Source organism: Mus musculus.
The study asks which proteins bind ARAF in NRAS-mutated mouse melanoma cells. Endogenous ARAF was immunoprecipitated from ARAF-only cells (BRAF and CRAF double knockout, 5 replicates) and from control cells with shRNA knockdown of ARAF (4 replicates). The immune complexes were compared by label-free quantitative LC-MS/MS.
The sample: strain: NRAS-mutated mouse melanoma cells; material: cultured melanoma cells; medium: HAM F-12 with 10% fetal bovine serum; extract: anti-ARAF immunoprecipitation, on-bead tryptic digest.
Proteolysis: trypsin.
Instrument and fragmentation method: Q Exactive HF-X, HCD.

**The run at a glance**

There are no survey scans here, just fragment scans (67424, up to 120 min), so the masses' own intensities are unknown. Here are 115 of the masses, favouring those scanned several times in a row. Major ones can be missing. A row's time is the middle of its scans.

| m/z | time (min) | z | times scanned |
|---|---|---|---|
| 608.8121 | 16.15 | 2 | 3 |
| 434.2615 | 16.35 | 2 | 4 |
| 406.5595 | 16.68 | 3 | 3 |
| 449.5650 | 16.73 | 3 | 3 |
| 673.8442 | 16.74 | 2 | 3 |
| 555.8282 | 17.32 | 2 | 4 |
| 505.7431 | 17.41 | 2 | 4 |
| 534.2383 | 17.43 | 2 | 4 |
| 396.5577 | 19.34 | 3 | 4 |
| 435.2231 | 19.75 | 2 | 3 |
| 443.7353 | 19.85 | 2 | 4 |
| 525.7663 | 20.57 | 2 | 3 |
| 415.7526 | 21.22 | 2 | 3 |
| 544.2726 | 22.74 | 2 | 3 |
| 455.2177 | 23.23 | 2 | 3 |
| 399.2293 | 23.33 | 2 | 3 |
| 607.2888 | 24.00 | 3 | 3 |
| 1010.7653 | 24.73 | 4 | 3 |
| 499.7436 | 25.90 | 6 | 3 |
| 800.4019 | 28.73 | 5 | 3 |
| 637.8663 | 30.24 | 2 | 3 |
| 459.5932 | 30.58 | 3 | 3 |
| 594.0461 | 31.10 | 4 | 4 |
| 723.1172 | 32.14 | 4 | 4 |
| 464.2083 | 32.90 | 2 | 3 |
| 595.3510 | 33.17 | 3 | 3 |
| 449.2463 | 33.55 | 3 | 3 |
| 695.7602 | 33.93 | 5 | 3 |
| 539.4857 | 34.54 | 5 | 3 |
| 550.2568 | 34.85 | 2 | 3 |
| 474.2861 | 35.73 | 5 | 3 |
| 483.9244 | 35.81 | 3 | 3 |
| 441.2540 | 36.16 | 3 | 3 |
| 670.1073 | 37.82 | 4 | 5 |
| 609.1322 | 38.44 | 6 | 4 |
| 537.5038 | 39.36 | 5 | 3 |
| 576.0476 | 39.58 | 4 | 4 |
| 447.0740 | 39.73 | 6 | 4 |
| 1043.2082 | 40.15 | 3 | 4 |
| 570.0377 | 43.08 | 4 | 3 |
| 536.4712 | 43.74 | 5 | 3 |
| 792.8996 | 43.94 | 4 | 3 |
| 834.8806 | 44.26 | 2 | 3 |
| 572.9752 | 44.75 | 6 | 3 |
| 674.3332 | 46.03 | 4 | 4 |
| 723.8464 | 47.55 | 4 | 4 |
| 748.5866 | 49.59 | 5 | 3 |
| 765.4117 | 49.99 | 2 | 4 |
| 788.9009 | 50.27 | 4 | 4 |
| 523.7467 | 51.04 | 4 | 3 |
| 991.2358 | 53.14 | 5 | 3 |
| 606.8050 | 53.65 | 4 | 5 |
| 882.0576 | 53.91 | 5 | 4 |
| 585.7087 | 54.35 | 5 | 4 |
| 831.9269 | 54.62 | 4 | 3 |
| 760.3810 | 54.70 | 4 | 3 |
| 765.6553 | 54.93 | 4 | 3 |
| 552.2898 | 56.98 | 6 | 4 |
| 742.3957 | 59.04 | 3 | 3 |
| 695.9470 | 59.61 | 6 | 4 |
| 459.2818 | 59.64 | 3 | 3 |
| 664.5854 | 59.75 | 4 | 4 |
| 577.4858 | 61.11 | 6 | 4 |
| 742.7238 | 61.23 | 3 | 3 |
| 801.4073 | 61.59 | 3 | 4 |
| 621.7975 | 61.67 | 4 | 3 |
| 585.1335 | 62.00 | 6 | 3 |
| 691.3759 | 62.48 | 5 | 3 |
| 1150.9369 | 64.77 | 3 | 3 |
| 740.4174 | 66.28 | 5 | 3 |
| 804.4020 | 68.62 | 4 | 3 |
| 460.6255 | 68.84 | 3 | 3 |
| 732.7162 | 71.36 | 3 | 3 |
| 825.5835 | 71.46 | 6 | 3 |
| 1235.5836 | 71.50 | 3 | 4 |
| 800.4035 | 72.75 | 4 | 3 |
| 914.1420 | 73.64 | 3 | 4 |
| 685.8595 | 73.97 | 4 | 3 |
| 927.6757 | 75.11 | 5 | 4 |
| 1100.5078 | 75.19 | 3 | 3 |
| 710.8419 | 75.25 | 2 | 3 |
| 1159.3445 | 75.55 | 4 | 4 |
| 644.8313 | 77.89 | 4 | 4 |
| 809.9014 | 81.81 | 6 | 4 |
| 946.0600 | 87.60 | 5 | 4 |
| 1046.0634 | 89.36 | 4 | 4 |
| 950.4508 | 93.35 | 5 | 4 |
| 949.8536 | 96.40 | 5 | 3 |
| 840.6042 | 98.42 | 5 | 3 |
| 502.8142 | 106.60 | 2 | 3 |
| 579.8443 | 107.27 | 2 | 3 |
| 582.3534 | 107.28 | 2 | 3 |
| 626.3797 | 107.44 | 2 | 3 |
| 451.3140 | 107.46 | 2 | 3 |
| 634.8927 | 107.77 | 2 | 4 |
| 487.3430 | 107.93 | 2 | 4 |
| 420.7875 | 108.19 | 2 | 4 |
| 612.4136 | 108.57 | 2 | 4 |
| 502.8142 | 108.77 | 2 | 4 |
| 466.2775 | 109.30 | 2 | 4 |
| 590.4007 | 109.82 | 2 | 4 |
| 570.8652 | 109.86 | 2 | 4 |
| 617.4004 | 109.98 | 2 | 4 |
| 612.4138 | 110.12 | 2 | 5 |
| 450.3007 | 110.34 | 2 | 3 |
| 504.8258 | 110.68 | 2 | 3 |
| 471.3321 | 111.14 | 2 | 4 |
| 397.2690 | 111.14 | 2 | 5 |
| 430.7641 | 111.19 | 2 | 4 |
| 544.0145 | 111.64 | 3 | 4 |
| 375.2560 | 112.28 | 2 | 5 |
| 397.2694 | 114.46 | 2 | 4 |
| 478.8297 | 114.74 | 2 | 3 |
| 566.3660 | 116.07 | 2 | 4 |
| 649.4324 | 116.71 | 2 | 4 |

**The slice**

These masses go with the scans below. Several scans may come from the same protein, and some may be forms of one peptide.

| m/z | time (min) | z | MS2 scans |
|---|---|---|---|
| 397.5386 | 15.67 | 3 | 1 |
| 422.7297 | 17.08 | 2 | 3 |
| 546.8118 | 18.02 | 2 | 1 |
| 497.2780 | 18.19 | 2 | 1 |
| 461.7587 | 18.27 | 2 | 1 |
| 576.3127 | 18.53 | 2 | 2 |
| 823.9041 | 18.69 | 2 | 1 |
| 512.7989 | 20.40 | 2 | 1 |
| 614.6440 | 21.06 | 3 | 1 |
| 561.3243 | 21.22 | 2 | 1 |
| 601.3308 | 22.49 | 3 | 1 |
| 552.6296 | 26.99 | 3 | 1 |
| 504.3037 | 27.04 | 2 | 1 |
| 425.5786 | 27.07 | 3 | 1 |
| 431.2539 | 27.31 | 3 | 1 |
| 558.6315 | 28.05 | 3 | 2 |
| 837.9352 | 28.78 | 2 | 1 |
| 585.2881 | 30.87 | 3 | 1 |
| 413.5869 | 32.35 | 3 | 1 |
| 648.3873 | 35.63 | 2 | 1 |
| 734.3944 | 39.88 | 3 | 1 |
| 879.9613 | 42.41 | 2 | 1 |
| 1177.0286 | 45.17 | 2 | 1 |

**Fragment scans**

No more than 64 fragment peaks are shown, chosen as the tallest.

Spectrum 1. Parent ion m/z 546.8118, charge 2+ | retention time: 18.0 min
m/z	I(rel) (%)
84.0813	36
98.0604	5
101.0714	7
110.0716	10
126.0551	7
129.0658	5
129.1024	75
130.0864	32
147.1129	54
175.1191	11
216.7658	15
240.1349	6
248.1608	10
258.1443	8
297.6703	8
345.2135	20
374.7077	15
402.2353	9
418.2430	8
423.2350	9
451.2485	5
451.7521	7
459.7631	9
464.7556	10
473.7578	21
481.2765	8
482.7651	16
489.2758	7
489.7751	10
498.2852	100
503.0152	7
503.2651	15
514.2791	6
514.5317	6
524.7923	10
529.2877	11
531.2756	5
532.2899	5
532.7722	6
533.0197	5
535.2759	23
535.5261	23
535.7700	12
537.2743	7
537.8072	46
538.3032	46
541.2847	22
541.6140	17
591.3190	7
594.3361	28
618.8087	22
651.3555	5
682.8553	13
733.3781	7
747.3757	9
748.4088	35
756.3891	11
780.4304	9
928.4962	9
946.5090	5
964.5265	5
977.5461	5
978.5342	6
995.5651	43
Peak labels: y10(2+) (498.2852) | y1-H2O (129.1024) | y1 (147.1129) | parent-NH3(2+) (538.3032) | parent-H2O(2+) (537.8072) | y10 (995.5651) | Imm-K-NH3 (84.0813) | b8 (748.4088) | y1-NH3 (130.0864) | b6 (594.3361) | b10(2+) (473.7578) | y3 (345.2135) | b8(2+) (374.7077) | y10-NH3(2+) (489.7751) | b10-H2O(2+) (464.7556) | y2 (248.1608) | y4 (402.2353) | b9(2+) (423.2350) | b10-H2O (928.4962) | y5-H2O (481.2765) | b6(2+) (297.6703) | y10-H2O(2+) (489.2758) | y10-NH3 (978.5342) | y10-H2O (977.5461) | b10 (946.5090)
Peptide matches:
- PPARTAPGPTK - 0.99

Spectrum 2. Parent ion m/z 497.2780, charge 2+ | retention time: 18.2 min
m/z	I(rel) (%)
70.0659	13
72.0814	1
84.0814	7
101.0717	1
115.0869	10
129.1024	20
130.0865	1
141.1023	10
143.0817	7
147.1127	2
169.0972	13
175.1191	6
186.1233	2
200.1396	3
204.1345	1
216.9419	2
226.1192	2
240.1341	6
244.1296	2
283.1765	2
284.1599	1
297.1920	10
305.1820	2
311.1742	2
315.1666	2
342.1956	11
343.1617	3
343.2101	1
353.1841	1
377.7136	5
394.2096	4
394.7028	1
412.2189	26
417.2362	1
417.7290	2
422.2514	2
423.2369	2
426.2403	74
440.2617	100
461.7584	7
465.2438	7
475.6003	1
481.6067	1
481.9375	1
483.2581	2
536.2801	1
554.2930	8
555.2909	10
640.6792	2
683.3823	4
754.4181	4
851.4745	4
Peak labels: y4 (440.2617) | y8(2+) (426.2403) | int. PAKD (412.2189) | Imm-P (70.0659) | int. AP (169.0972) | y6(2+) (342.1956) | int. PAK (297.1920) | a2 (115.0869) | int. AP-CO (141.1023) | y5 (555.2909) | b6 (554.2930) | y9(2+) (461.7584) | Imm-K-NH3 (84.0814) | b2 (143.0817) | b3 (240.1341) | y1 (175.1191) | y7(2+) (377.7136) | y6 (683.3823) | y7 (754.4181) | y8 (851.4745) | int. AK (200.1396) | y4-H2O (422.2514) | b4 (311.1742) | int. KD (244.1296) | y8-NH3(2+) (417.7290) | y4-NH3 (423.2369) | a4 (283.1765) | int. AKD (315.1666) | b6-H2O (536.2801) | y3 (343.2101) | y8-H2O(2+) (417.2362)
Peptide matches:
- AAPAKDPPAR - 0.99

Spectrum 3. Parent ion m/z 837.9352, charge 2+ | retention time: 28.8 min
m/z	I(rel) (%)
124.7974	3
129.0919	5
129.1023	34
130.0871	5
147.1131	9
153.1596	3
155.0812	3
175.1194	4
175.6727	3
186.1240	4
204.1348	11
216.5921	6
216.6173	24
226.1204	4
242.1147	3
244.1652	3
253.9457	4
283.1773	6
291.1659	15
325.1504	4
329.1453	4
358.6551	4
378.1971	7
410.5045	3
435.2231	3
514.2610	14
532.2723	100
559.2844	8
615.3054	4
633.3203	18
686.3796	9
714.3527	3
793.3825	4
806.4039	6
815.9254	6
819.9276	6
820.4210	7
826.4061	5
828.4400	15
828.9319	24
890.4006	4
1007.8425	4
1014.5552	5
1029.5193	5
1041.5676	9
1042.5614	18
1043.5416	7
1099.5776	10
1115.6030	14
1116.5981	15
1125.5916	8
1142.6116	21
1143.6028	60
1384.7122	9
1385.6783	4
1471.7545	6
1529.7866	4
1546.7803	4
Peak labels: y6 (532.2723) | b11 (1143.6028) | y1-H2O (129.1023) | parent-H2O(2+) (828.9319) | b10 (1042.5614) | y7 (633.3203) | y3 (291.1659) | y12 (1116.5981) | a11 (1115.6030) | y6-H2O (514.2610) | y2 (204.1348) | y12-NH3 (1099.5776) | b14 (1384.7122) | y14(2+) (686.3796) | y1 (147.1131) | b5 (559.2844) | b11-H2O (1125.5916) | y4 (378.1971) | b15 (1471.7545) | y1-NH3 (130.0871) | a10 (1014.5552) | int. PGSS (329.1453) | y2-H2O (186.1240) | y7-H2O (615.3054) | y5 (435.2231) | int. PG (155.0812) | int. PGS (242.1147)
Peptide matches:
- SSQ[+0.9840]VRPVSTVTPGSSGK - 0.95

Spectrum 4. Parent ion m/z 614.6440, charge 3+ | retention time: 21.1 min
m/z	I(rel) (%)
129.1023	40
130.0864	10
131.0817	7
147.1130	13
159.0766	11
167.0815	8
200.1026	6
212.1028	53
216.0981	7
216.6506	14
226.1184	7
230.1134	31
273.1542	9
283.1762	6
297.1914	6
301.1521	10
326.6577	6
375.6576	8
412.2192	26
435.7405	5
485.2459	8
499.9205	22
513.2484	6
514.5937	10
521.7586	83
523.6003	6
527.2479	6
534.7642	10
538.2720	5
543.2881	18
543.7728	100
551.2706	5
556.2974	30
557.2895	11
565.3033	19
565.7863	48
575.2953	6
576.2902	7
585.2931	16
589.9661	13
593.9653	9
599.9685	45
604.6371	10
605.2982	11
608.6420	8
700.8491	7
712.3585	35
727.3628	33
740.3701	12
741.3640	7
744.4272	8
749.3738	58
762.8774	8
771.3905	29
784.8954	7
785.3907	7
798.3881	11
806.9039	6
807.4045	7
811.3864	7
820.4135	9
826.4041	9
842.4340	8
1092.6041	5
Peak labels: b16(2+) (749.3738) | b3-H2O (212.1028) | y1-H2O (129.1023) | b3 (230.1134) | y15(2+) (771.3905) | y1 (147.1130) | b2 (159.0766) | y16-NH3(2+) (798.3881) | y1-NH3 (130.0864) | b4 (301.1521) | a4 (273.1542) | y15-NH3(2+) (762.8774) | b8(2+) (375.6576) | y17(2+) (842.4340) | parent-H2O(3+) (608.6420) | int. APG (226.1184) | a2 (131.0817) | y16(2+) iso1 (807.4045) | y16(2+) (806.9039) | int. PAK (297.1914) | y11 (1092.6041) | y16(3+) (538.2720)
Peptide matches:
- ASAAPAKDPPARTAPGPTK with a calcium ion in place of two protons (+37.947 Da) (unlocalised) - 0.40

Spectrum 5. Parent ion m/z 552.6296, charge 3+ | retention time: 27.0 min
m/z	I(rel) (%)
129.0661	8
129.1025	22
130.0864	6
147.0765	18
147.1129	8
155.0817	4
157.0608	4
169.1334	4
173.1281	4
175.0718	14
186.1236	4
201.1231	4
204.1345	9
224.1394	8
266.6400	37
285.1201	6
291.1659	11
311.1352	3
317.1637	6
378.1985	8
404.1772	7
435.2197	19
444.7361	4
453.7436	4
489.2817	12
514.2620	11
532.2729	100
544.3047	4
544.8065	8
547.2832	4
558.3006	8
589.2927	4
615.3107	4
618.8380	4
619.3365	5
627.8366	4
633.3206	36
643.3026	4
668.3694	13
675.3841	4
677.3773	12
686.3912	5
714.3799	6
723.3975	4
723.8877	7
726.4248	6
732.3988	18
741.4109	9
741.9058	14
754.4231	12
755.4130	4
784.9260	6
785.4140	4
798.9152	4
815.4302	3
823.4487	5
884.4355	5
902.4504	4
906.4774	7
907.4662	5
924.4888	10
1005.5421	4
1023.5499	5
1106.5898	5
Compared with scan 3, this peptide measures about 18.99 Da lighter. Shared peaks include that scan's y1, y2, y3, y4, y5, y6 and y7. Shifted by that mass: scan 3's b10 to 1023.5499.
Peak labels: y6 (532.2729) | y6(2+) (266.6400) | y7 (633.3206) | y1-H2O (129.1025) | y5 (435.2197) | a2 (147.0765) | y15(2+) iso1 (741.9058) | b2 (175.0718) | y14-H2O(2+) (668.3694) | b7 (754.4231) | y14(2+) (677.3773) | y6-H2O (514.2620) | y3 (291.1659) | b9 (924.4888) | y15(2+) (741.4109) | y2 (204.1345) | y4 (378.1985) | b5 (558.3006) | y1 (147.1129) | b9-H2O (906.4774) | y8-H2O (714.3799) | y1-NH3 (130.0864) | b3-H2O (285.1201) | y16(2+) (784.9260) | y7(2+) (317.1637) | a7 (726.4248) | b8-H2O (823.4487) | y13-NH3(2+) (619.3365) | b9-NH3 (907.4662) | b11-H2O (1106.5898) | b10 (1023.5499) | y13-H2O(2+) (618.8380) | y10 (902.4504) | int. VT (201.1231) | b2-H2O (157.0608) | y13(2+) (627.8366) | y7-H2O (615.3107) | b9-H2O(2+) (453.7436) | y2-H2O (186.1236) | int. PG (155.0817) | b10-H2O (1005.5421) | int. VT-CO (173.1281) | y9 (815.4302)
Peptide matches:
- SSQVRPVST[-18.0106]VTPGSSGK - 0.60
- SSQVRPVS[-18.0106]TVTPGSSGK - 0.30

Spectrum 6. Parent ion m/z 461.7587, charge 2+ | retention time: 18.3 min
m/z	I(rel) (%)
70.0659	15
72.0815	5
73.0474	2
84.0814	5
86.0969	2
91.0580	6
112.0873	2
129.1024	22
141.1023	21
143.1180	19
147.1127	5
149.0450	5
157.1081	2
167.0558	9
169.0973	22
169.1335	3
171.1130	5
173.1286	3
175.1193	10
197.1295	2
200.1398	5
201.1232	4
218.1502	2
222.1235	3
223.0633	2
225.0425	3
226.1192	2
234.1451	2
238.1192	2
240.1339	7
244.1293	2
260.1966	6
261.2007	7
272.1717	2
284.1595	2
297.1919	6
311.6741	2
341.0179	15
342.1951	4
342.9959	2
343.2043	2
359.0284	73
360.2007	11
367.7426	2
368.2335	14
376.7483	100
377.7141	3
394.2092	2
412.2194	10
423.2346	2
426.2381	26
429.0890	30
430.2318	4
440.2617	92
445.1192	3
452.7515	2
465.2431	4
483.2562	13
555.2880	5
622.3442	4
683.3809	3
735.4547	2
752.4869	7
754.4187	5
Compared with scan 2, this peptide measures about 71.04 Da lighter. The peaks in common include that scan's y3, y4, y5, y6, y6(2+), y7, y7(2+) and y8(2+). Moved by the same mass: that scan's b3 to 169.0973 (b2 here), b4 to 240.1339 (b3 here), b6 to 483.2562 (b5 here).
Peak labels: y4 (440.2617) | y8(2+) (426.2381) | b2 (169.0973) | a2 (141.1023) | Imm-P (70.0659) | b4 (368.2335) | b5 (483.2562) | int. PAKD (412.2194) | y1 (175.1193) | b3 (240.1339) | int. PAK (297.1919) | y5 (555.2880) | y7 (754.4187) | Imm-K-NH3 (84.0814) | y6(2+) (342.1951) | b5-H2O (465.2431) | y7(2+) (377.7141) | y6 (683.3809) | b3-H2O (222.1235) | parent-H2O(2+) (452.7515) | Imm-R-NH3 (112.0873) | y4-NH3 (423.2346) | y1-H2O (157.1081) | y3 (343.2043)
Peptide matches:
- APAKDPPAR - 0.99

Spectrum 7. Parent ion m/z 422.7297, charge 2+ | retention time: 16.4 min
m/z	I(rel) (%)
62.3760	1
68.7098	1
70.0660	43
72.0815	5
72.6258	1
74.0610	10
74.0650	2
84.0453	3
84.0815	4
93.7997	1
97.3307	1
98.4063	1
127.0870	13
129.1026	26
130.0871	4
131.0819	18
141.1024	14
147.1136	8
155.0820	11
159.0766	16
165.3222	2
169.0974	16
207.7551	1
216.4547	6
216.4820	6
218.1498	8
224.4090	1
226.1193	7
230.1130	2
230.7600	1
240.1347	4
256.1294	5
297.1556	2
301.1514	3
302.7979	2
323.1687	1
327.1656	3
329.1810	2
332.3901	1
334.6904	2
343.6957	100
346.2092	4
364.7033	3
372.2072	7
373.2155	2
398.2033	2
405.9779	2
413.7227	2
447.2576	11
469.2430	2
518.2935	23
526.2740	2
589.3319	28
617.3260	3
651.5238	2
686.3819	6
Peak labels: y7(2+) (343.6957) | Imm-P (70.0660) | y6 (589.3319) | y1-H2O (129.1026) | y5 (518.2935) | a2 (131.0819) | int. PA (169.0974) | b2 (159.0766) | int. PA-CO (141.1024) | int. GP-CO (127.0870) | int. GP (155.0820) | y4 (447.2576) | a1 (74.0610) | y1 (147.1136) | y2 (218.1498) | y8(2+) (372.2072) | int. GPA (226.1193) | y7 (686.3819) | b3 (256.1294) | Imm-K-NH3 (84.0815) | y3 (346.2092) | y1-NH3 (130.0871) | int. PAA (240.1347) | Imm-Q-NH3 (84.0453) | int. ATQ (301.1514) | b4 (327.1656) | y3-NH3 (329.1810) | int. TQ (230.1130) | parent-H2O(2+) (413.7227) | int. PAATQ (469.2430) | y7-H2O(2+) (334.6904) | int. GPAA (297.1556) | b5 (398.2033)
Peptide matches:
- TGPAATQAK - 0.99

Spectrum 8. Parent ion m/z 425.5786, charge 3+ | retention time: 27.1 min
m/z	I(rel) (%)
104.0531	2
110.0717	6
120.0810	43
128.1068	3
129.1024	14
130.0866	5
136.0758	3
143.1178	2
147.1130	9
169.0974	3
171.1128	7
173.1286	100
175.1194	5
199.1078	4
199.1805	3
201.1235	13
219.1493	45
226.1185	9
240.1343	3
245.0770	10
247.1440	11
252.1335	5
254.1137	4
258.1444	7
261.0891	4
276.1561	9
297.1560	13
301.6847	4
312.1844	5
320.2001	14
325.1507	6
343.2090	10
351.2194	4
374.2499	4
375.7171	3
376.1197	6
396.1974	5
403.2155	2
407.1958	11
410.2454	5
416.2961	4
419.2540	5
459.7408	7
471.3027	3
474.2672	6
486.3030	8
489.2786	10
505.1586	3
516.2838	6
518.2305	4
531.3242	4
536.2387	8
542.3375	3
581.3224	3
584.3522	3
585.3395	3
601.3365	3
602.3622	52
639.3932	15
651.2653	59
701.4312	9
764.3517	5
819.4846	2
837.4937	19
Peak labels: y8 (837.4937) | y6 (639.3932) | y6(2+) (320.2001) | y3 (343.2090) | b2 (171.1128) | y1 (175.1194) | y8-H2O(2+) (410.2454) | y8(2+) (419.2540) | y5 (542.3375) | y4 (471.3027) | a3 (240.1343) | y12(2+) (581.3224) | a2 (143.1178) | y8-H2O (819.4846)
Peptide matches:
- LGN[-17.0265]VAPTPAKPAR - 0.40

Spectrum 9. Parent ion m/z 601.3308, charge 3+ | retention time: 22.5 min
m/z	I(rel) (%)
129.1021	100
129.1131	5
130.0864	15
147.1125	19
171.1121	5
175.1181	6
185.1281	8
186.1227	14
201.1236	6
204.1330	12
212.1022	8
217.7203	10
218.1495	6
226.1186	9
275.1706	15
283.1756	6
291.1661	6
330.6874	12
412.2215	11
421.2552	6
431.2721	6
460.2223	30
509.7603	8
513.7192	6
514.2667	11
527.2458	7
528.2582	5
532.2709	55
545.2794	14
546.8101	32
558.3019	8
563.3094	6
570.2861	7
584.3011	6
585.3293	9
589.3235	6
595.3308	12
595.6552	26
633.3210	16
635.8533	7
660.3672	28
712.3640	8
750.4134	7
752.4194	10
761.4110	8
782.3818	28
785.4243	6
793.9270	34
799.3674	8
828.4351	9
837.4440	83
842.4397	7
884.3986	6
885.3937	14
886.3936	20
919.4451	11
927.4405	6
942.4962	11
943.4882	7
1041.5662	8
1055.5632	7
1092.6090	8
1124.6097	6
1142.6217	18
Against scan 3, the neutral mass is about 127.11 Da heavier. Recurring here: scan 3's y1, y2, y3, y6 and y7.
Peak labels: y1-H2O (129.1021) | y17(2+) (837.4440) | y6 (532.2709) | y16(2+) (793.9270) | parent-NH3(3+) (595.6552) | y1 (147.1125) | y7 (633.3210) | y1-NH3 (130.0864) | a3 (275.1706) | y2-H2O (186.1227) | parent-H2O(3+) (595.3308) | y2 (204.1330) | y6-H2O (514.2667) | b17(2+) (828.4351) | b11(2+) (585.3293) | y15(2+) (750.4134) | b12(2+) (635.8533) | y3 (291.1661) | y16-NH3(2+) (785.4243) | Imm-R (129.1131)
Peptide matches:
- KSSQVRPVSTVTPGSSGK - 0.90

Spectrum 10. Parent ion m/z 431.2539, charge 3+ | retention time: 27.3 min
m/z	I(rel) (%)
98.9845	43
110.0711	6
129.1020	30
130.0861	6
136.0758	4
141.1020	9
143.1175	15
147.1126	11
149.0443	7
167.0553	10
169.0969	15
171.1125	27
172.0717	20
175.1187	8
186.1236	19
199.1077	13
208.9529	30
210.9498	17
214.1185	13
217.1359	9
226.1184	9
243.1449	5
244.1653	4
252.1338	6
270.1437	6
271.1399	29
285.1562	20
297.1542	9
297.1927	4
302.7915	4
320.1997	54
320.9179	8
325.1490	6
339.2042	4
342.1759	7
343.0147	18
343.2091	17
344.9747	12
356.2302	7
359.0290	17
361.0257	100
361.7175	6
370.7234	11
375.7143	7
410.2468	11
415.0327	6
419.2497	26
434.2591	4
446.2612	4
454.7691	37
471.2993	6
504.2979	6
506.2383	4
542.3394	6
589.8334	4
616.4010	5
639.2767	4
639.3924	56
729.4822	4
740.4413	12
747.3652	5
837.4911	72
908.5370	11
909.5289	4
Peak labels: y8 (837.4911) | y6 (639.3924) | y6(2+) (320.1997) | y9(2+) (454.7691) | int. GNV (271.1399) | b2 (171.1125) | y8(2+) (419.2497) | b3 (285.1562) | int. GN (172.0717) | int. NV-CO (186.1236) | y3 (343.2091) | int. AP (169.0969) | a2 (143.1175) | int. PT (199.1077) | int. NV (214.1185) | y7 (740.4413) | y8-H2O(2+) (410.2468) | y9 (908.5370) | y7(2+) (370.7234) | int. AP-CO (141.1020) | y1 (175.1187) | int. GNVA (342.1759) | y4 (471.2993) | y10(2+) (504.2979) | y7-H2O(2+) (361.7175) | int. APT-H2O (252.1338) | y5 (542.3394) | int. APT (270.1437) | y12(2+) (589.8334) | int. PAK (297.1927)
Peptide matches:
- LGNVAPTPAKPAR - 0.99

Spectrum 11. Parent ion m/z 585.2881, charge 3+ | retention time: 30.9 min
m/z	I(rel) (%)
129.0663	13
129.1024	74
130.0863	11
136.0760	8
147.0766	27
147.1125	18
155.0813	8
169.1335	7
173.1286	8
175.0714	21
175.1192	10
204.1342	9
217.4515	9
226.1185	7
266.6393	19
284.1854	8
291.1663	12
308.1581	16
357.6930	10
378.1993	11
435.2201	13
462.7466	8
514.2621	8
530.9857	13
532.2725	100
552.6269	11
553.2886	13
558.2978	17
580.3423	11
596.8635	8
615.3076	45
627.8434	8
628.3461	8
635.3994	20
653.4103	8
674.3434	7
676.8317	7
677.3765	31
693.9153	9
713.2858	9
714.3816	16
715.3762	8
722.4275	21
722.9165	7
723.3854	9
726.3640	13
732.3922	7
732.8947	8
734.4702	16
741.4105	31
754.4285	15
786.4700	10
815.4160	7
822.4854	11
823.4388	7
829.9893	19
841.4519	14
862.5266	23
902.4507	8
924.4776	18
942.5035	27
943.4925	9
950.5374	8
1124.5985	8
Compared with scan 9, the neutral mass is about 48.13 Da lighter. Shared peaks include that scan's y1, y2, y3 and y6. Shifted by that mass, divided by the ion's charge: that scan's y15(2+) to 726.3640 (y14(2+) here).
Peak labels: y6 (532.2725) | y1-H2O (129.1024) | y7-H3PO4 (615.3076) | y14-H3PO4(2+) (677.3765) | y15-H3PO4(2+) (741.4105) | b9 (942.5035) | a2 (147.0766) | b2 (175.0714) | y6(2+) (266.6393) | y1 (147.1125) | b5 (558.2978) | y8-H3PO4 (714.3816) | y7-H3PO4(2+) (308.1581) | b8 (841.4519) | y5 (435.2201) | y14(2+) (726.3640) | y3 (291.1663) | y1-NH3 (130.0863) | parent-H3PO4(3+) (552.6269) | y4 (378.1993) | y8-H3PO4(2+) (357.6930) | y7 (713.2858) | y2 (204.1342) | y13-H3PO4(2+) iso1 (628.3461) | y13-H3PO4(2+) (627.8434) | y6-H2O (514.2621) | y10-H3PO4 (902.4507) | b9-H2O(2+) (462.7466) | int. PG (155.0813) | b11-H3PO4 (1124.5985) | b8-H2O (823.4388) | y13(2+) (676.8317)
Peptide matches:
- SSQVRPVSTVT[+79.9663]PGSSGK - 0.99

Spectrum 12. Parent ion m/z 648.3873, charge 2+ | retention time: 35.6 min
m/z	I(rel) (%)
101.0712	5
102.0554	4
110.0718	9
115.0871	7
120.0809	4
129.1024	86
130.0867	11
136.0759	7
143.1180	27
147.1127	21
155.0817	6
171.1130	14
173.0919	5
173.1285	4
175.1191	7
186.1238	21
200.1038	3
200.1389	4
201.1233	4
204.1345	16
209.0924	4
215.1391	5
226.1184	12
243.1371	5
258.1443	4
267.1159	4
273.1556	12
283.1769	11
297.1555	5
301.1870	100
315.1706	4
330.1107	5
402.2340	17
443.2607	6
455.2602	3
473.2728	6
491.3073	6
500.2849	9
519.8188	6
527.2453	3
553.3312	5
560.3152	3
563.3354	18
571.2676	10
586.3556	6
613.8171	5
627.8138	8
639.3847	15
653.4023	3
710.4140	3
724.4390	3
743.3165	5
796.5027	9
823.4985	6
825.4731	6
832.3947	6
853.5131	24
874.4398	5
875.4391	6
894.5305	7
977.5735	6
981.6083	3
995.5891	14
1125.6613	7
Peak labels: y3 (301.1870) | y1-H2O (129.1024) | a2 (143.1180) | y9 (853.5131) | y2-H2O (186.1238) | y1 (147.1127) | y12(2+) (563.3354) | y4 (402.2340) | y2 (204.1345) | parent-H2O(2+) (639.3847) | b11 (995.5891) | b2 (171.1130) | int. SGK (273.1556) | y3-H2O (283.1769) | y1-NH3 (130.0867) | b6 (500.2849) | y12 (1125.6613) | b11-H2O (977.5735) | y10(2+) (491.3073) | b9 (823.4985) | int. GP (155.0817) | y5 (473.2728) | y6 (586.3556) | y11(2+) (519.8188) | b5 (443.2607) | b4-H2O (297.1555) | int. AT (173.0919) | b3 (258.1443) | int. IS-CO (173.1285) | int. IS (201.1233) | b8 (710.4140) | y5-H2O (455.2602) | y10 (981.6083)
Peptide matches:
- GISGKGPILATPGK - 0.99

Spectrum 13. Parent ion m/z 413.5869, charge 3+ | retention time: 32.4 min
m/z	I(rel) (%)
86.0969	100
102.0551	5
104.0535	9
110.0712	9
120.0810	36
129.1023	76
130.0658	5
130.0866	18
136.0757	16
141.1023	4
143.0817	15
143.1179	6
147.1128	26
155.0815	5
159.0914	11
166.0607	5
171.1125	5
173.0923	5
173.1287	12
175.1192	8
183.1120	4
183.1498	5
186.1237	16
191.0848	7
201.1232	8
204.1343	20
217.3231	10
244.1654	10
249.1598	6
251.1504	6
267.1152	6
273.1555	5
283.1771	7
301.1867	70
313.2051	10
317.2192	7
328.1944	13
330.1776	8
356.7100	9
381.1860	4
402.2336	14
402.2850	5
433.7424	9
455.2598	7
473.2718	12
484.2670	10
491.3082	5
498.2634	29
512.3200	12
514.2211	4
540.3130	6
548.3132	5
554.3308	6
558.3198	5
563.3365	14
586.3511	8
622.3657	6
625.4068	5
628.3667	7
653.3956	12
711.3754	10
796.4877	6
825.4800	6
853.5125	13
Against scan 12, the neutral mass is about 57.02 Da lighter. Recurring here: that scan's y2, y3, y4, y5, y6, y9, y10(2+) and y12(2+). Shifted by that mass: that scan's b3 to 201.1232 (b2 here), b8 to 653.3956 (b7 here).
Peak labels: Imm-L/I (86.0969) | y1-H2O (129.1023) | y3 (301.1867) | y1 (147.1128) | y2 (204.1343) | y1-NH3 (130.0866) | y2-H2O (186.1237) | y4 (402.2336) | y12(2+) (563.3365) | y9 (853.5125) | a6 (512.3200) | b7 (653.3956) | a2 (173.1287) | y5 (473.2718) | y6 (586.3511) | int. SGKG (330.1776) | b2 (201.1232) | y3-H2O (283.1771) | y5-H2O (455.2598) | y8 (796.4877) | y12-H2O(2+) (554.3308) | b6 (540.3130) | int. SGK (273.1555) | int. GP (155.0815) | y10(2+) (491.3082) | int. AT (173.0923) | a7 (625.4068) | b2-H2O (183.1120)
Peptide matches:
- ISGKGPILATPGK - 0.99

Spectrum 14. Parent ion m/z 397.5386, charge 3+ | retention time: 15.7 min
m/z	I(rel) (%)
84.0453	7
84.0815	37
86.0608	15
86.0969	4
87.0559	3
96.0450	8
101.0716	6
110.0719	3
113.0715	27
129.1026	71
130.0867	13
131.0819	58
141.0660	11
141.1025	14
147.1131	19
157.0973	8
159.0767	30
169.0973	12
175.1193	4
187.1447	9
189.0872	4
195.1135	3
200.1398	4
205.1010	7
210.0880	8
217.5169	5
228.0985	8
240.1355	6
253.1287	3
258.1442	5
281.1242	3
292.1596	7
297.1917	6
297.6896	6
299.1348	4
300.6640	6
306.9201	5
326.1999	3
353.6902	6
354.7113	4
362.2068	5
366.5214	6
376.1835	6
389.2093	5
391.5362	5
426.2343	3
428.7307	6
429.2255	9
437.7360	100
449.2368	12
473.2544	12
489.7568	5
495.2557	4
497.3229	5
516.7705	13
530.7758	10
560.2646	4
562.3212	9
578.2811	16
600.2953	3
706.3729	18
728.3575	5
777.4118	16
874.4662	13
Peak labels: y8(2+) (437.7360) | y1-H2O (129.1026) | a2 (131.0819) | Imm-K-NH3 (84.0815) | b2 (159.0767) | y1 (147.1131) | y6 (706.3729) | y7 (777.4118) | y5 (578.2811) | int. AP-CO (141.1025) | y8 (874.4662) | y1-NH3 (130.0867) | y10(2+) (516.7705) | int. AP (169.0973) | y9(2+) (473.2544) | y4 (449.2368) | b2-H2O (141.0660) | y8-NH3(2+) (429.2255) | b3-H2O (228.0985) | Imm-E-H2O (84.0453) | y6(2+) (353.6902) | int. PAK (297.1917) | int. APA (240.1355) | y8-H2O(2+) (428.7307) | Imm-Q (101.0716) | y7(2+) (389.2093) | y2-NH3 (258.1442) | y3 (362.2068) | parent-H2O(3+) (391.5362) | y5-H2O (560.2646) | b4-H2O (299.1348) | int. AK (200.1398) | int. TS (189.0872) | int. PAKE (426.2343) | int. PAKESS (600.2953)
Peptide matches:
- GTSAPAKESSQK - 0.99

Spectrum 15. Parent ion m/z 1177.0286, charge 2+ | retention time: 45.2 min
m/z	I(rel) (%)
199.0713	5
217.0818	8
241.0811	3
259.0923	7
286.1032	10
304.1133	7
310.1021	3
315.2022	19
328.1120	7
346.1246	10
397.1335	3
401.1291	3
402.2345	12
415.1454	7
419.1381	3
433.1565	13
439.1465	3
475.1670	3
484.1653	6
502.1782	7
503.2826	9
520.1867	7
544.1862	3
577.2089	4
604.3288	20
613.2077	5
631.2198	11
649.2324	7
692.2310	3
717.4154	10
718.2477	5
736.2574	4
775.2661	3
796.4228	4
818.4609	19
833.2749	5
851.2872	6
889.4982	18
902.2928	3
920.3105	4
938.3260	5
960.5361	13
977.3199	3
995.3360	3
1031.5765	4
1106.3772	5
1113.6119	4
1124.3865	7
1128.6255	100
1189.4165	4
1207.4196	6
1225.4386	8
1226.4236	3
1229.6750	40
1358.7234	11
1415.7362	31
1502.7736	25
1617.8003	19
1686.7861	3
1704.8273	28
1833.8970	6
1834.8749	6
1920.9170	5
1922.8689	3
Peak labels: y12 (1128.6255) | y13 (1229.6750) | y15 (1415.7362) | y18 (1704.8273) | y16 (1502.7736) | y6 (604.3288) | y3 (315.2022) | y8 (818.4609) | y17 (1617.8003) | y9 (889.4982) | b4 (433.1565) | y10 (960.5361) | y4 (402.2345) | b6-H2O (631.2198) | y14 (1358.7234) | b3-H2O (286.1032) | y7 (717.4154) | int. SEE (346.1246) | y5 (503.2826) | b12 (1225.4386) | int. SE (217.0818) | b4-H2O (415.1454) | int. EE (259.0923) | b3 (304.1133) | b5-H2O (502.1782) | b5 (520.1867) | b6 (649.2324) | int. SEE-H2O (328.1120) | b11 (1124.3865) | b8 (851.2872) | b12-H2O (1207.4196) | int. SE-H2O (199.0713) | y20 (1920.9170) | b11-H2O (1106.3772) | b7-H2O (718.2477) | b8-H2O (833.2749) | b9 (938.3260) | y11 (1031.5765) | b9-H2O (920.3105) | b7 (736.2574) | int. EESE (475.1670) | int. SESD (419.1381) | int. EE-H2O (241.0811) | b10-H2O (977.3199) | b10 (995.3360)
Peptide matches:
- SSEESESDSGETPAAATLTTSPAK - 0.98

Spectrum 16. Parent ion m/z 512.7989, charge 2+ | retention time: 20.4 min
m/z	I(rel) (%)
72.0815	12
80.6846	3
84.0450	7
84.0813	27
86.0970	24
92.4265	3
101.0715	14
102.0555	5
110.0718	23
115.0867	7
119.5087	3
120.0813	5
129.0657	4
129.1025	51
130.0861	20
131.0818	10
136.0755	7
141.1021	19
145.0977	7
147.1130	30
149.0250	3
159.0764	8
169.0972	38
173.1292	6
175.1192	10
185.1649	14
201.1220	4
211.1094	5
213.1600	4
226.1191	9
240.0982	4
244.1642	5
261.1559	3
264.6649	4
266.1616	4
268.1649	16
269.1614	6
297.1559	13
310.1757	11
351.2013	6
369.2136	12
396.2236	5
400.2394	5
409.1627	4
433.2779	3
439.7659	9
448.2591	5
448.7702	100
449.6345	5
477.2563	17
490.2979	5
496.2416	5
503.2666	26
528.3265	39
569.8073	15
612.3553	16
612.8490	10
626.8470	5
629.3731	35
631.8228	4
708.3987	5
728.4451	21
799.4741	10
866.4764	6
Peak labels: y9(2+) (448.7702) | y5 (528.3265) | y6 (629.3731) | Imm-K-NH3 (84.0813) | y7 (728.4451) | int. PAV (268.1649) | a2 (101.0715) | b4 (297.1559) | Imm-V (72.0815) | int. PAVT (369.2136) | y8 (799.4741) | y1 (175.1192) | b3 (226.1191) | y9-H2O(2+) (439.7659) | a4 (269.1614) | b5 (396.2236) | y8(2+) (400.2394) | b2 (129.0657) | y5(2+) (264.6649)
Peptide matches:
- GAPAVTPGKAR - 0.99

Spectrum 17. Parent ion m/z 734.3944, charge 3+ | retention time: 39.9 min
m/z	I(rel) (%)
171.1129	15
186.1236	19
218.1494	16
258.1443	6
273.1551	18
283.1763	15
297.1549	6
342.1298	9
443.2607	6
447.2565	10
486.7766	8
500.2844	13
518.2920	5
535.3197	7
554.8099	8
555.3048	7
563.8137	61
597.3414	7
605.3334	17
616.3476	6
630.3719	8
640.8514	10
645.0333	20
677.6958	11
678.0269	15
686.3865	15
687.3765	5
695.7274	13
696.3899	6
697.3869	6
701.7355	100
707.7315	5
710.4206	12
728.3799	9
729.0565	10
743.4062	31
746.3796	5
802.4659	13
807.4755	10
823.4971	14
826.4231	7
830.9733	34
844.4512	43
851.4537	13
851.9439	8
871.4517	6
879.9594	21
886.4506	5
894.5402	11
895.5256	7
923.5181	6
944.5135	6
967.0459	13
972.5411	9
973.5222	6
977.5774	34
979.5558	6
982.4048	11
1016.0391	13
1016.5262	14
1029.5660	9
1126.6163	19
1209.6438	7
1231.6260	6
Compared with scan 12, the neutral mass is about 905.40 Da heavier. Recurring here: that scan's b2, b3, b5, b6, b8 and b9. Shifted by that mass, divided by the ion's charge: scan 12's y12(2+) to 1016.0391 (y21(2+) here).
Peak labels: parent-H3PO4(3+) (701.7355) | y12(2+) (563.8137) | y9 (844.4512) | b11-H3PO4 (977.5774) | y18-H3PO4(2+) (830.9733) | y8 (743.4062) | y18(2+) (879.9594) | y12 (1126.6163) | int. GK (186.1236) | int. SGK (273.1551) | y13-H3PO4(2+) (605.3334) | y2 (218.1494) | y21(3+) iso1 (678.0269) | b2 (171.1129) | int. KGP (283.1763) | y7 (686.3865) | b9 (823.4971) | y21-H3PO4(2+) (967.0459) | y17-H3PO4(2+) (802.4659) | b6 (500.2844) | y21(2+) (1016.0391) | y17(2+) (851.4537) | b8 (710.4206) | y21(3+) (677.6958) | b10 (894.5402) | y4 (447.2565) | y14-H3PO4(2+) (640.8514) | y10 (972.5411) | y11 (1029.5660) | y12-H2O(2+) (554.8099) | b14-H3PO4(2+) (630.3719) | y10(2+) (486.7766) | b7 (597.3414) | y13-H3PO4 (1209.6438) | y12-NH3(2+) (555.3048) | b3 (258.1443) | y15-H3PO4(2+) (697.3869) | y18-NH3(2+) (871.4517) | b5 (443.2607) | b4-H2O (297.1549) | y15(2+) (746.3796) | y5 (518.2920)
Peptide matches:
- GISGKGPILAT[+79.9663]PGKTGPAATQAK - 0.99

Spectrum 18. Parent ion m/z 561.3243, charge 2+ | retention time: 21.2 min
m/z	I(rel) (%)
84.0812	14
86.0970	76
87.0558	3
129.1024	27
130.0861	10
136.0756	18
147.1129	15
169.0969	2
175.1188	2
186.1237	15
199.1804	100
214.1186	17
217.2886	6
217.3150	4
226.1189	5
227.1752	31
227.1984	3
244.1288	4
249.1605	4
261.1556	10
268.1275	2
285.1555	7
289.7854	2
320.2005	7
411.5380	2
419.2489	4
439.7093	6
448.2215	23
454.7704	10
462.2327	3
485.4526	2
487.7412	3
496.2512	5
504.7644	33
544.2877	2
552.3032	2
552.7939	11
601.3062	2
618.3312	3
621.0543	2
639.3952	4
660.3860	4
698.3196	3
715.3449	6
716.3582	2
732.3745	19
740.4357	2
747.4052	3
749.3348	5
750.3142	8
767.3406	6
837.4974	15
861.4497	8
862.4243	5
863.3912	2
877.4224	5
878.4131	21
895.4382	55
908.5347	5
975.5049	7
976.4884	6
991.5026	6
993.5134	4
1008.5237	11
Compared with scan 10, this peptide measures about 170.11 Da lighter. Shared peaks include scan 10's y1, y6, y6(2+), y7, y8, y8(2+), y9 and y9(2+).
Peak labels: b2 (214.1186) | y8 (837.4974) | a2 (186.1237) | Imm-K-NH3 (84.0812) | y9(2+) (454.7704) | b3 (285.1555) | y6(2+) (320.2005) | y9 (908.5347) | y6 (639.3952) | y8(2+) (419.2489) | a1 (87.0558) | y7 (740.4357) | b3-NH3 (268.1275) | y1 (175.1188)
Peptide matches:
- NVAPTPAKPAR - 0.70

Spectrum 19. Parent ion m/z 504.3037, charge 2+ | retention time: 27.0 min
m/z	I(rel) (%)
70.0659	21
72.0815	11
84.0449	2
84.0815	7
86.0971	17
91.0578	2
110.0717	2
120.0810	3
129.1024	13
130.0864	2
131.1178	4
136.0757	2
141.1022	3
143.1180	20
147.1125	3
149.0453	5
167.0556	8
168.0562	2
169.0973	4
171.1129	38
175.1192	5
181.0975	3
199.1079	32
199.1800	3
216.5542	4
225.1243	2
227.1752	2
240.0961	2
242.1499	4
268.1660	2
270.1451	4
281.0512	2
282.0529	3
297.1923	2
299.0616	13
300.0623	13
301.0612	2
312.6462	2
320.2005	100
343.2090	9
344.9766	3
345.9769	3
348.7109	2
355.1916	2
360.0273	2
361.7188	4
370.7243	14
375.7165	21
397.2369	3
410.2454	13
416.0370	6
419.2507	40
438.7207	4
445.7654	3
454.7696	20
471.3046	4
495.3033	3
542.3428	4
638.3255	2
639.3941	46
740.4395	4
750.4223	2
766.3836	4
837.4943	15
Compared with scan 10, this peptide measures about 284.15 Da lighter. Shared peaks include scan 10's y5, y6, y6(2+), y7, y7(2+), y8, y8(2+) and y9(2+).
Peak labels: y6(2+) (320.2005) | y6 (639.3941) | y8(2+) (419.2507) | b2 (171.1129) | int. PT (199.1079) | Imm-P (70.0659) | a2 (143.1180) | y9(2+) (454.7696) | y8 (837.4943) | y7(2+) (370.7243) | y8-H2O(2+) (410.2454) | Imm-V (72.0815) | y3 (343.2090) | Imm-K-NH3 (84.0815) | y1 (175.1192) | y7 (740.4395) | y4 (471.3046) | int. AP (169.0973) | y7-H2O(2+) (361.7188) | y5 (542.3428) | int. APT (270.1451) | int. PT-H2O (181.0975) | y9-H2O(2+) (445.7654) | parent-H2O(2+) (495.3033) | int. AP-CO (141.1022) | int. PAK (297.1923) | b3 (268.1660)
Peptide matches:
- VAPTPAKPAR - 0.99

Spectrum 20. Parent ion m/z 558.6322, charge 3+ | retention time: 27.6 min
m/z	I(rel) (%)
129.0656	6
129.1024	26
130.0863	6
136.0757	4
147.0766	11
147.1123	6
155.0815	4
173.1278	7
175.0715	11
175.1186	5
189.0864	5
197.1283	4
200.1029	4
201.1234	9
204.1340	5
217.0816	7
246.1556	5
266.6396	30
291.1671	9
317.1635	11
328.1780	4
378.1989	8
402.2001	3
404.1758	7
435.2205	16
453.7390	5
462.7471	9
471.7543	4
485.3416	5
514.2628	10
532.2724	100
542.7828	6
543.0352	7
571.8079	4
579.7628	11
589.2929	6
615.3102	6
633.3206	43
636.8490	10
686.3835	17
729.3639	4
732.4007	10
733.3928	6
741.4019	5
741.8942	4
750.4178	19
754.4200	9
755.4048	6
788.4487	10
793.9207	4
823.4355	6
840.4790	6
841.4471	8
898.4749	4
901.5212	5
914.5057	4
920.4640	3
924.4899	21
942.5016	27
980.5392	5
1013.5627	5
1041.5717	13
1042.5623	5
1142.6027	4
Relative to scan 3, this peptide measures about 0.98 Da lighter. Recurring here: that scan's y1, y2, y3, y4, y5, y6, y7 and y14(2+). Shifted by that mass: that scan's b10 to 1041.5717.
Peak labels: y6 (532.2724) | y7 (633.3206) | y6(2+) (266.6396) | b9 (942.5016) | y1-H2O (129.1024) | b9-H2O (924.4899) | y15(2+) (750.4178) | y14(2+) (686.3835) | y5 (435.2205) | b10 (1041.5717) | y7(2+) (317.1635) | a2 (147.0766) | b2 (175.0715) | y6-H2O (514.2628) | y13(2+) (636.8490) | b9-H2O(2+) (462.7471) | int. TV (201.1234) | y3 (291.1671) | b7 (754.4200) | b8 (841.4471) | y4 (378.1989) | int. TV-CO (173.1278) | y1 (147.1123) | b8-H2O (823.4355) | y1-NH3 (130.0863) | y7-H2O (615.3102) | int. ST (189.0864) | y15-H2O(2+) (741.4019) | y2 (204.1340) | a9 (914.5057) | y15-NH3(2+) (741.8942) | b9(2+) (471.7543) | b11(2+) (571.8079) | b6(2+) (328.1780) | y16(2+) (793.9207) | int. PV (197.1283) | int. PG (155.0815) | b4 (402.2001) | y10 (920.4640)
Peptide matches:
- SSQVRPVSTVTPGSSGK - 0.99

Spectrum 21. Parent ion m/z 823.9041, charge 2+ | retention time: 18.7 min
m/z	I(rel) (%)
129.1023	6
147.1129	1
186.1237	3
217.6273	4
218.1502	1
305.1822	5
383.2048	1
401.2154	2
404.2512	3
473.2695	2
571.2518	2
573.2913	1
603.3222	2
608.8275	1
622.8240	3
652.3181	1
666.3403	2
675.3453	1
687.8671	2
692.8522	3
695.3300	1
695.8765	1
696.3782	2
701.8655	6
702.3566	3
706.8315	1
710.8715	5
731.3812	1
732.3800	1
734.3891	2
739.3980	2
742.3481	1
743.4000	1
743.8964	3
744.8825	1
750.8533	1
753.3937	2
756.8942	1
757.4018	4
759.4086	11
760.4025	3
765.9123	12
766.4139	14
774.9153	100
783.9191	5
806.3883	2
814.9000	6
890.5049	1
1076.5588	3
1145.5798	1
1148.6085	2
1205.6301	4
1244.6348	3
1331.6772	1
Peak labels: parent-H3PO4(2+) (774.9153) | y1-H2O (129.1023) | parent-H2O(2+) (814.9000) | b15-H3PO4(2+) (701.8655) | y3 (305.1822) | y12-H3PO4 (1205.6301) | b11 (1076.5588) | int. GK (186.1237) | b13-H3PO4 (1244.6348) | b13-H3PO4(2+) (622.8240) | y4 (404.2512) | y5-H3PO4 (473.2695) | b14-H3PO4(2+) (666.3403) | b5 (401.2154) | y5 (571.2518) | b8 (734.3891) | y12-H3PO4(2+) (603.3222) | y11-H3PO4 (1148.6085) | y15-H3PO4(2+) (739.3980) | b12-H3PO4(2+) (573.2913) | y12(2+) (652.3181) | b15(2+) (750.8533) | b14-H3PO4 (1331.6772) | y2 (218.1502) | b5-H2O (383.2048) | y14(2+) (744.8825) | b9 (890.5049) | b12-H3PO4 (1145.5798) | b15-NH3(2+) (742.3481) | y14-H3PO4(2+) (695.8765) | b14-NH3(2+) (706.8315) | y1 (147.1129)
Peptide matches:
- ASGKGPHVRADS[+79.9663]VSAK - 0.99

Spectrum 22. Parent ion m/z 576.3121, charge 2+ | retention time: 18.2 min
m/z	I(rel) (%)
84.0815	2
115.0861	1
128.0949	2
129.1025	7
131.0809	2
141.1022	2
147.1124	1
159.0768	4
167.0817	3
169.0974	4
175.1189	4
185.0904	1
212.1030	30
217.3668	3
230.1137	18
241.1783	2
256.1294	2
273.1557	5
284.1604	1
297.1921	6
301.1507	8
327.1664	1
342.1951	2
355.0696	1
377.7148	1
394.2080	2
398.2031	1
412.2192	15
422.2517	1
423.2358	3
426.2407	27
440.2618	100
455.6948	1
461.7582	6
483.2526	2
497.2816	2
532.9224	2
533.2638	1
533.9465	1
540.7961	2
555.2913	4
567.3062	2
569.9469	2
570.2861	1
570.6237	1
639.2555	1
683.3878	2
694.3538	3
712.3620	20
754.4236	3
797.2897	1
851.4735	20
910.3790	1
Relative to scan 2, the neutral mass is about 158.07 Da heavier. The peaks in common include scan 2's y5, y6, y6(2+), y7, y7(2+), y8, y8(2+) and y9(2+). Shifted by that mass: that scan's b2 to 301.1507 (b4 here), b3 to 398.2031 (b5 here), b6 to 712.3620 (b8 here).
Peak labels: y4 (440.2618) | b3-H2O (212.1030) | y8(2+) (426.2407) | y8 (851.4735) | b8 (712.3620) | b3 (230.1137) | int. PAKD (412.2192) | b4 (301.1507) | y9(2+) (461.7582) | int. PAK (297.1921) | a4 (273.1557) | y1 (175.1189) | int. AP (169.0974) | b2 (159.0768) | y5 (555.2913) | y7 (754.4236) | b8-H2O (694.3538) | y4-NH3 (423.2358) | y6(2+) (342.1951) | Imm-K-NH3 (84.0815) | y11(2+) (540.7961) | y10(2+) (497.2816) | y6 (683.3878) | int. AP-CO (141.1022) | a2 (131.0809) | parent-H2O(2+) (567.3062) | y4-H2O (422.2517) | int. SAAP (327.1664) | y7(2+) (377.7148) | b5 (398.2031)
Peptide matches:
- ASAAPAKDPPAR - 0.99

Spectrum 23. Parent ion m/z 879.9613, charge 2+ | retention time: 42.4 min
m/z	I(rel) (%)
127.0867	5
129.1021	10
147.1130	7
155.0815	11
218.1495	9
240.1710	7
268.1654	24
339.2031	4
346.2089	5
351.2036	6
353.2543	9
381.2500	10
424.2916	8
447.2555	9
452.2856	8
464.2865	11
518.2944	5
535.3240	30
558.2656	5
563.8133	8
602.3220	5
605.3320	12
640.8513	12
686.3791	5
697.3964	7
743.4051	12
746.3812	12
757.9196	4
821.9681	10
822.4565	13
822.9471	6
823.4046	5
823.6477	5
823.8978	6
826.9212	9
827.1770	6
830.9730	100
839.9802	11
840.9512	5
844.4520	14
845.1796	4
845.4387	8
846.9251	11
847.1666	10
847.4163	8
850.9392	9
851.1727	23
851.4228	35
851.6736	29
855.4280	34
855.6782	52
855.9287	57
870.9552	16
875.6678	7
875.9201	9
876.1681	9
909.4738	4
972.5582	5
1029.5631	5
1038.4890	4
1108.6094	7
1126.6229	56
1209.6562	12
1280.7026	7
Against scan 17, the neutral mass is about 442.25 Da lighter. The peaks in common include scan 17's y5, y7, y8, y9, y11, y12, y12(2+) and y15(2+). Shifted by that mass: that scan's b8 to 268.1654 (b3 here), b9 to 381.2500 (b4 here), b10 to 452.2856 (b5 here).
Peak labels: parent-H3PO4(2+) (830.9730) | y12 (1126.6229) | b6-H3PO4 (535.3240) | b3 (268.1654) | parent-H2O(2+) (870.9552) | y9 (844.4520) | y13-H3PO4 (1209.6562) | y8 (743.4051) | y13-H3PO4(2+) (605.3320) | y15(2+) (746.3812) | y14-H3PO4(2+) (640.8513) | b2 (155.0815) | b4 (381.2500) | y1-H2O (129.1021) | y4 (447.2555) | a4 (353.2543) | y2 (218.1495) | y12(2+) (563.8133) | a5 (424.2916) | b5 (452.2856) | y14-H3PO4 (1280.7026) | y15-H3PO4(2+) (697.3964) | a3 (240.1710) | y1 (147.1130) | y12-H2O (1108.6094) | y5 (518.2944) | y11 (1029.5631) | y3 (346.2089) | a2 (127.0867) | y7 (686.3791) | b17-H3PO4(2+) (757.9196)
Peptide matches:
- GPILAT[+79.9663]PGKTGPAATQAK - 0.99

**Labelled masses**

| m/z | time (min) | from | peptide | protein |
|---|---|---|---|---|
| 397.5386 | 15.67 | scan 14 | GTSAPAKESSQK | Tcof1 |
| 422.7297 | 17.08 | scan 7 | TGPAATQAK | Tcof1 |
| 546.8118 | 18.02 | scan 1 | PPARTAPGPTK | Tcof1 |
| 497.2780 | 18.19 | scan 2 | AAPAKDPPAR | Tcof1 |
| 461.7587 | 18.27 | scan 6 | APAKDPPAR | Tcof1 |
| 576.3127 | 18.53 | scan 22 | ASAAPAKDPPAR | Tcof1 |
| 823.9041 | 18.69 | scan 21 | ASGKGPHVRADS[+79.9663]VSAK | Tcof1 |
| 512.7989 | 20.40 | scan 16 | GAPAVTPGKAR | Tcof1 |
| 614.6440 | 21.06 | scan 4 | ASAAPAKDPPARTAPGPTK with a calcium ion in place of two protons (+37.947 Da); the site is not settled (only a guess) | Tcof1, if the peptide is right |
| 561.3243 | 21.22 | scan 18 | NVAPTPAKPAR (uncertain) | Tcof1, if the peptide is right |
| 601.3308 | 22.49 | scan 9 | KSSQVRPVSTVTPGSSGK | Tcof1 |
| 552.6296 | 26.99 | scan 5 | SSQVRPVST[-18.0106]VTPGSSGK (site uncertain) | Tcof1 |
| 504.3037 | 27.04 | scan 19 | VAPTPAKPAR | Tcof1 |
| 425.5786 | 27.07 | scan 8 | LGN[-17.0265]VAPTPAKPAR (only a guess) | Tcof1, if the peptide is right |
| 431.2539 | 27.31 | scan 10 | LGNVAPTPAKPAR | Tcof1 |
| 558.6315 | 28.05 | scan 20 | SSQVRPVSTVTPGSSGK | Tcof1 |
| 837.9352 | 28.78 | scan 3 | SSQ[+0.9840]VRPVSTVTPGSSGK | Tcof1 |
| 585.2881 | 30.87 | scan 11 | SSQVRPVSTVT[+79.9663]PGSSGK | Tcof1 |
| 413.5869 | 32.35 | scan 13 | ISGKGPILATPGK | Tcof1 |
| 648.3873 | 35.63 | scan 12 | GISGKGPILATPGK | Tcof1 |
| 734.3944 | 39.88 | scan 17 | GISGKGPILAT[+79.9663]PGKTGPAATQAK | Tcof1 |
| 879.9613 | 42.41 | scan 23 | GPILAT[+79.9663]PGKTGPAATQAK | Tcof1 |
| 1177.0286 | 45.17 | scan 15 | SSEESESDSGETPAAATLTTSPAK | Tcof1 |

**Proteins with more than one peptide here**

- Scans 1, 2, 3, 5, 6, 7, 9, 10, 11, 12, 13, 14, 15, 16, 17, 19, 20, 21, 22 and 23: 17 peptides of Treacle protein (Tcof1, O08784). These scans cover residues 223-254, 298-336, 378-400, 413-436 and 442-459 of its 1320 residues. Scans 4, 8 and 18 may belong here too.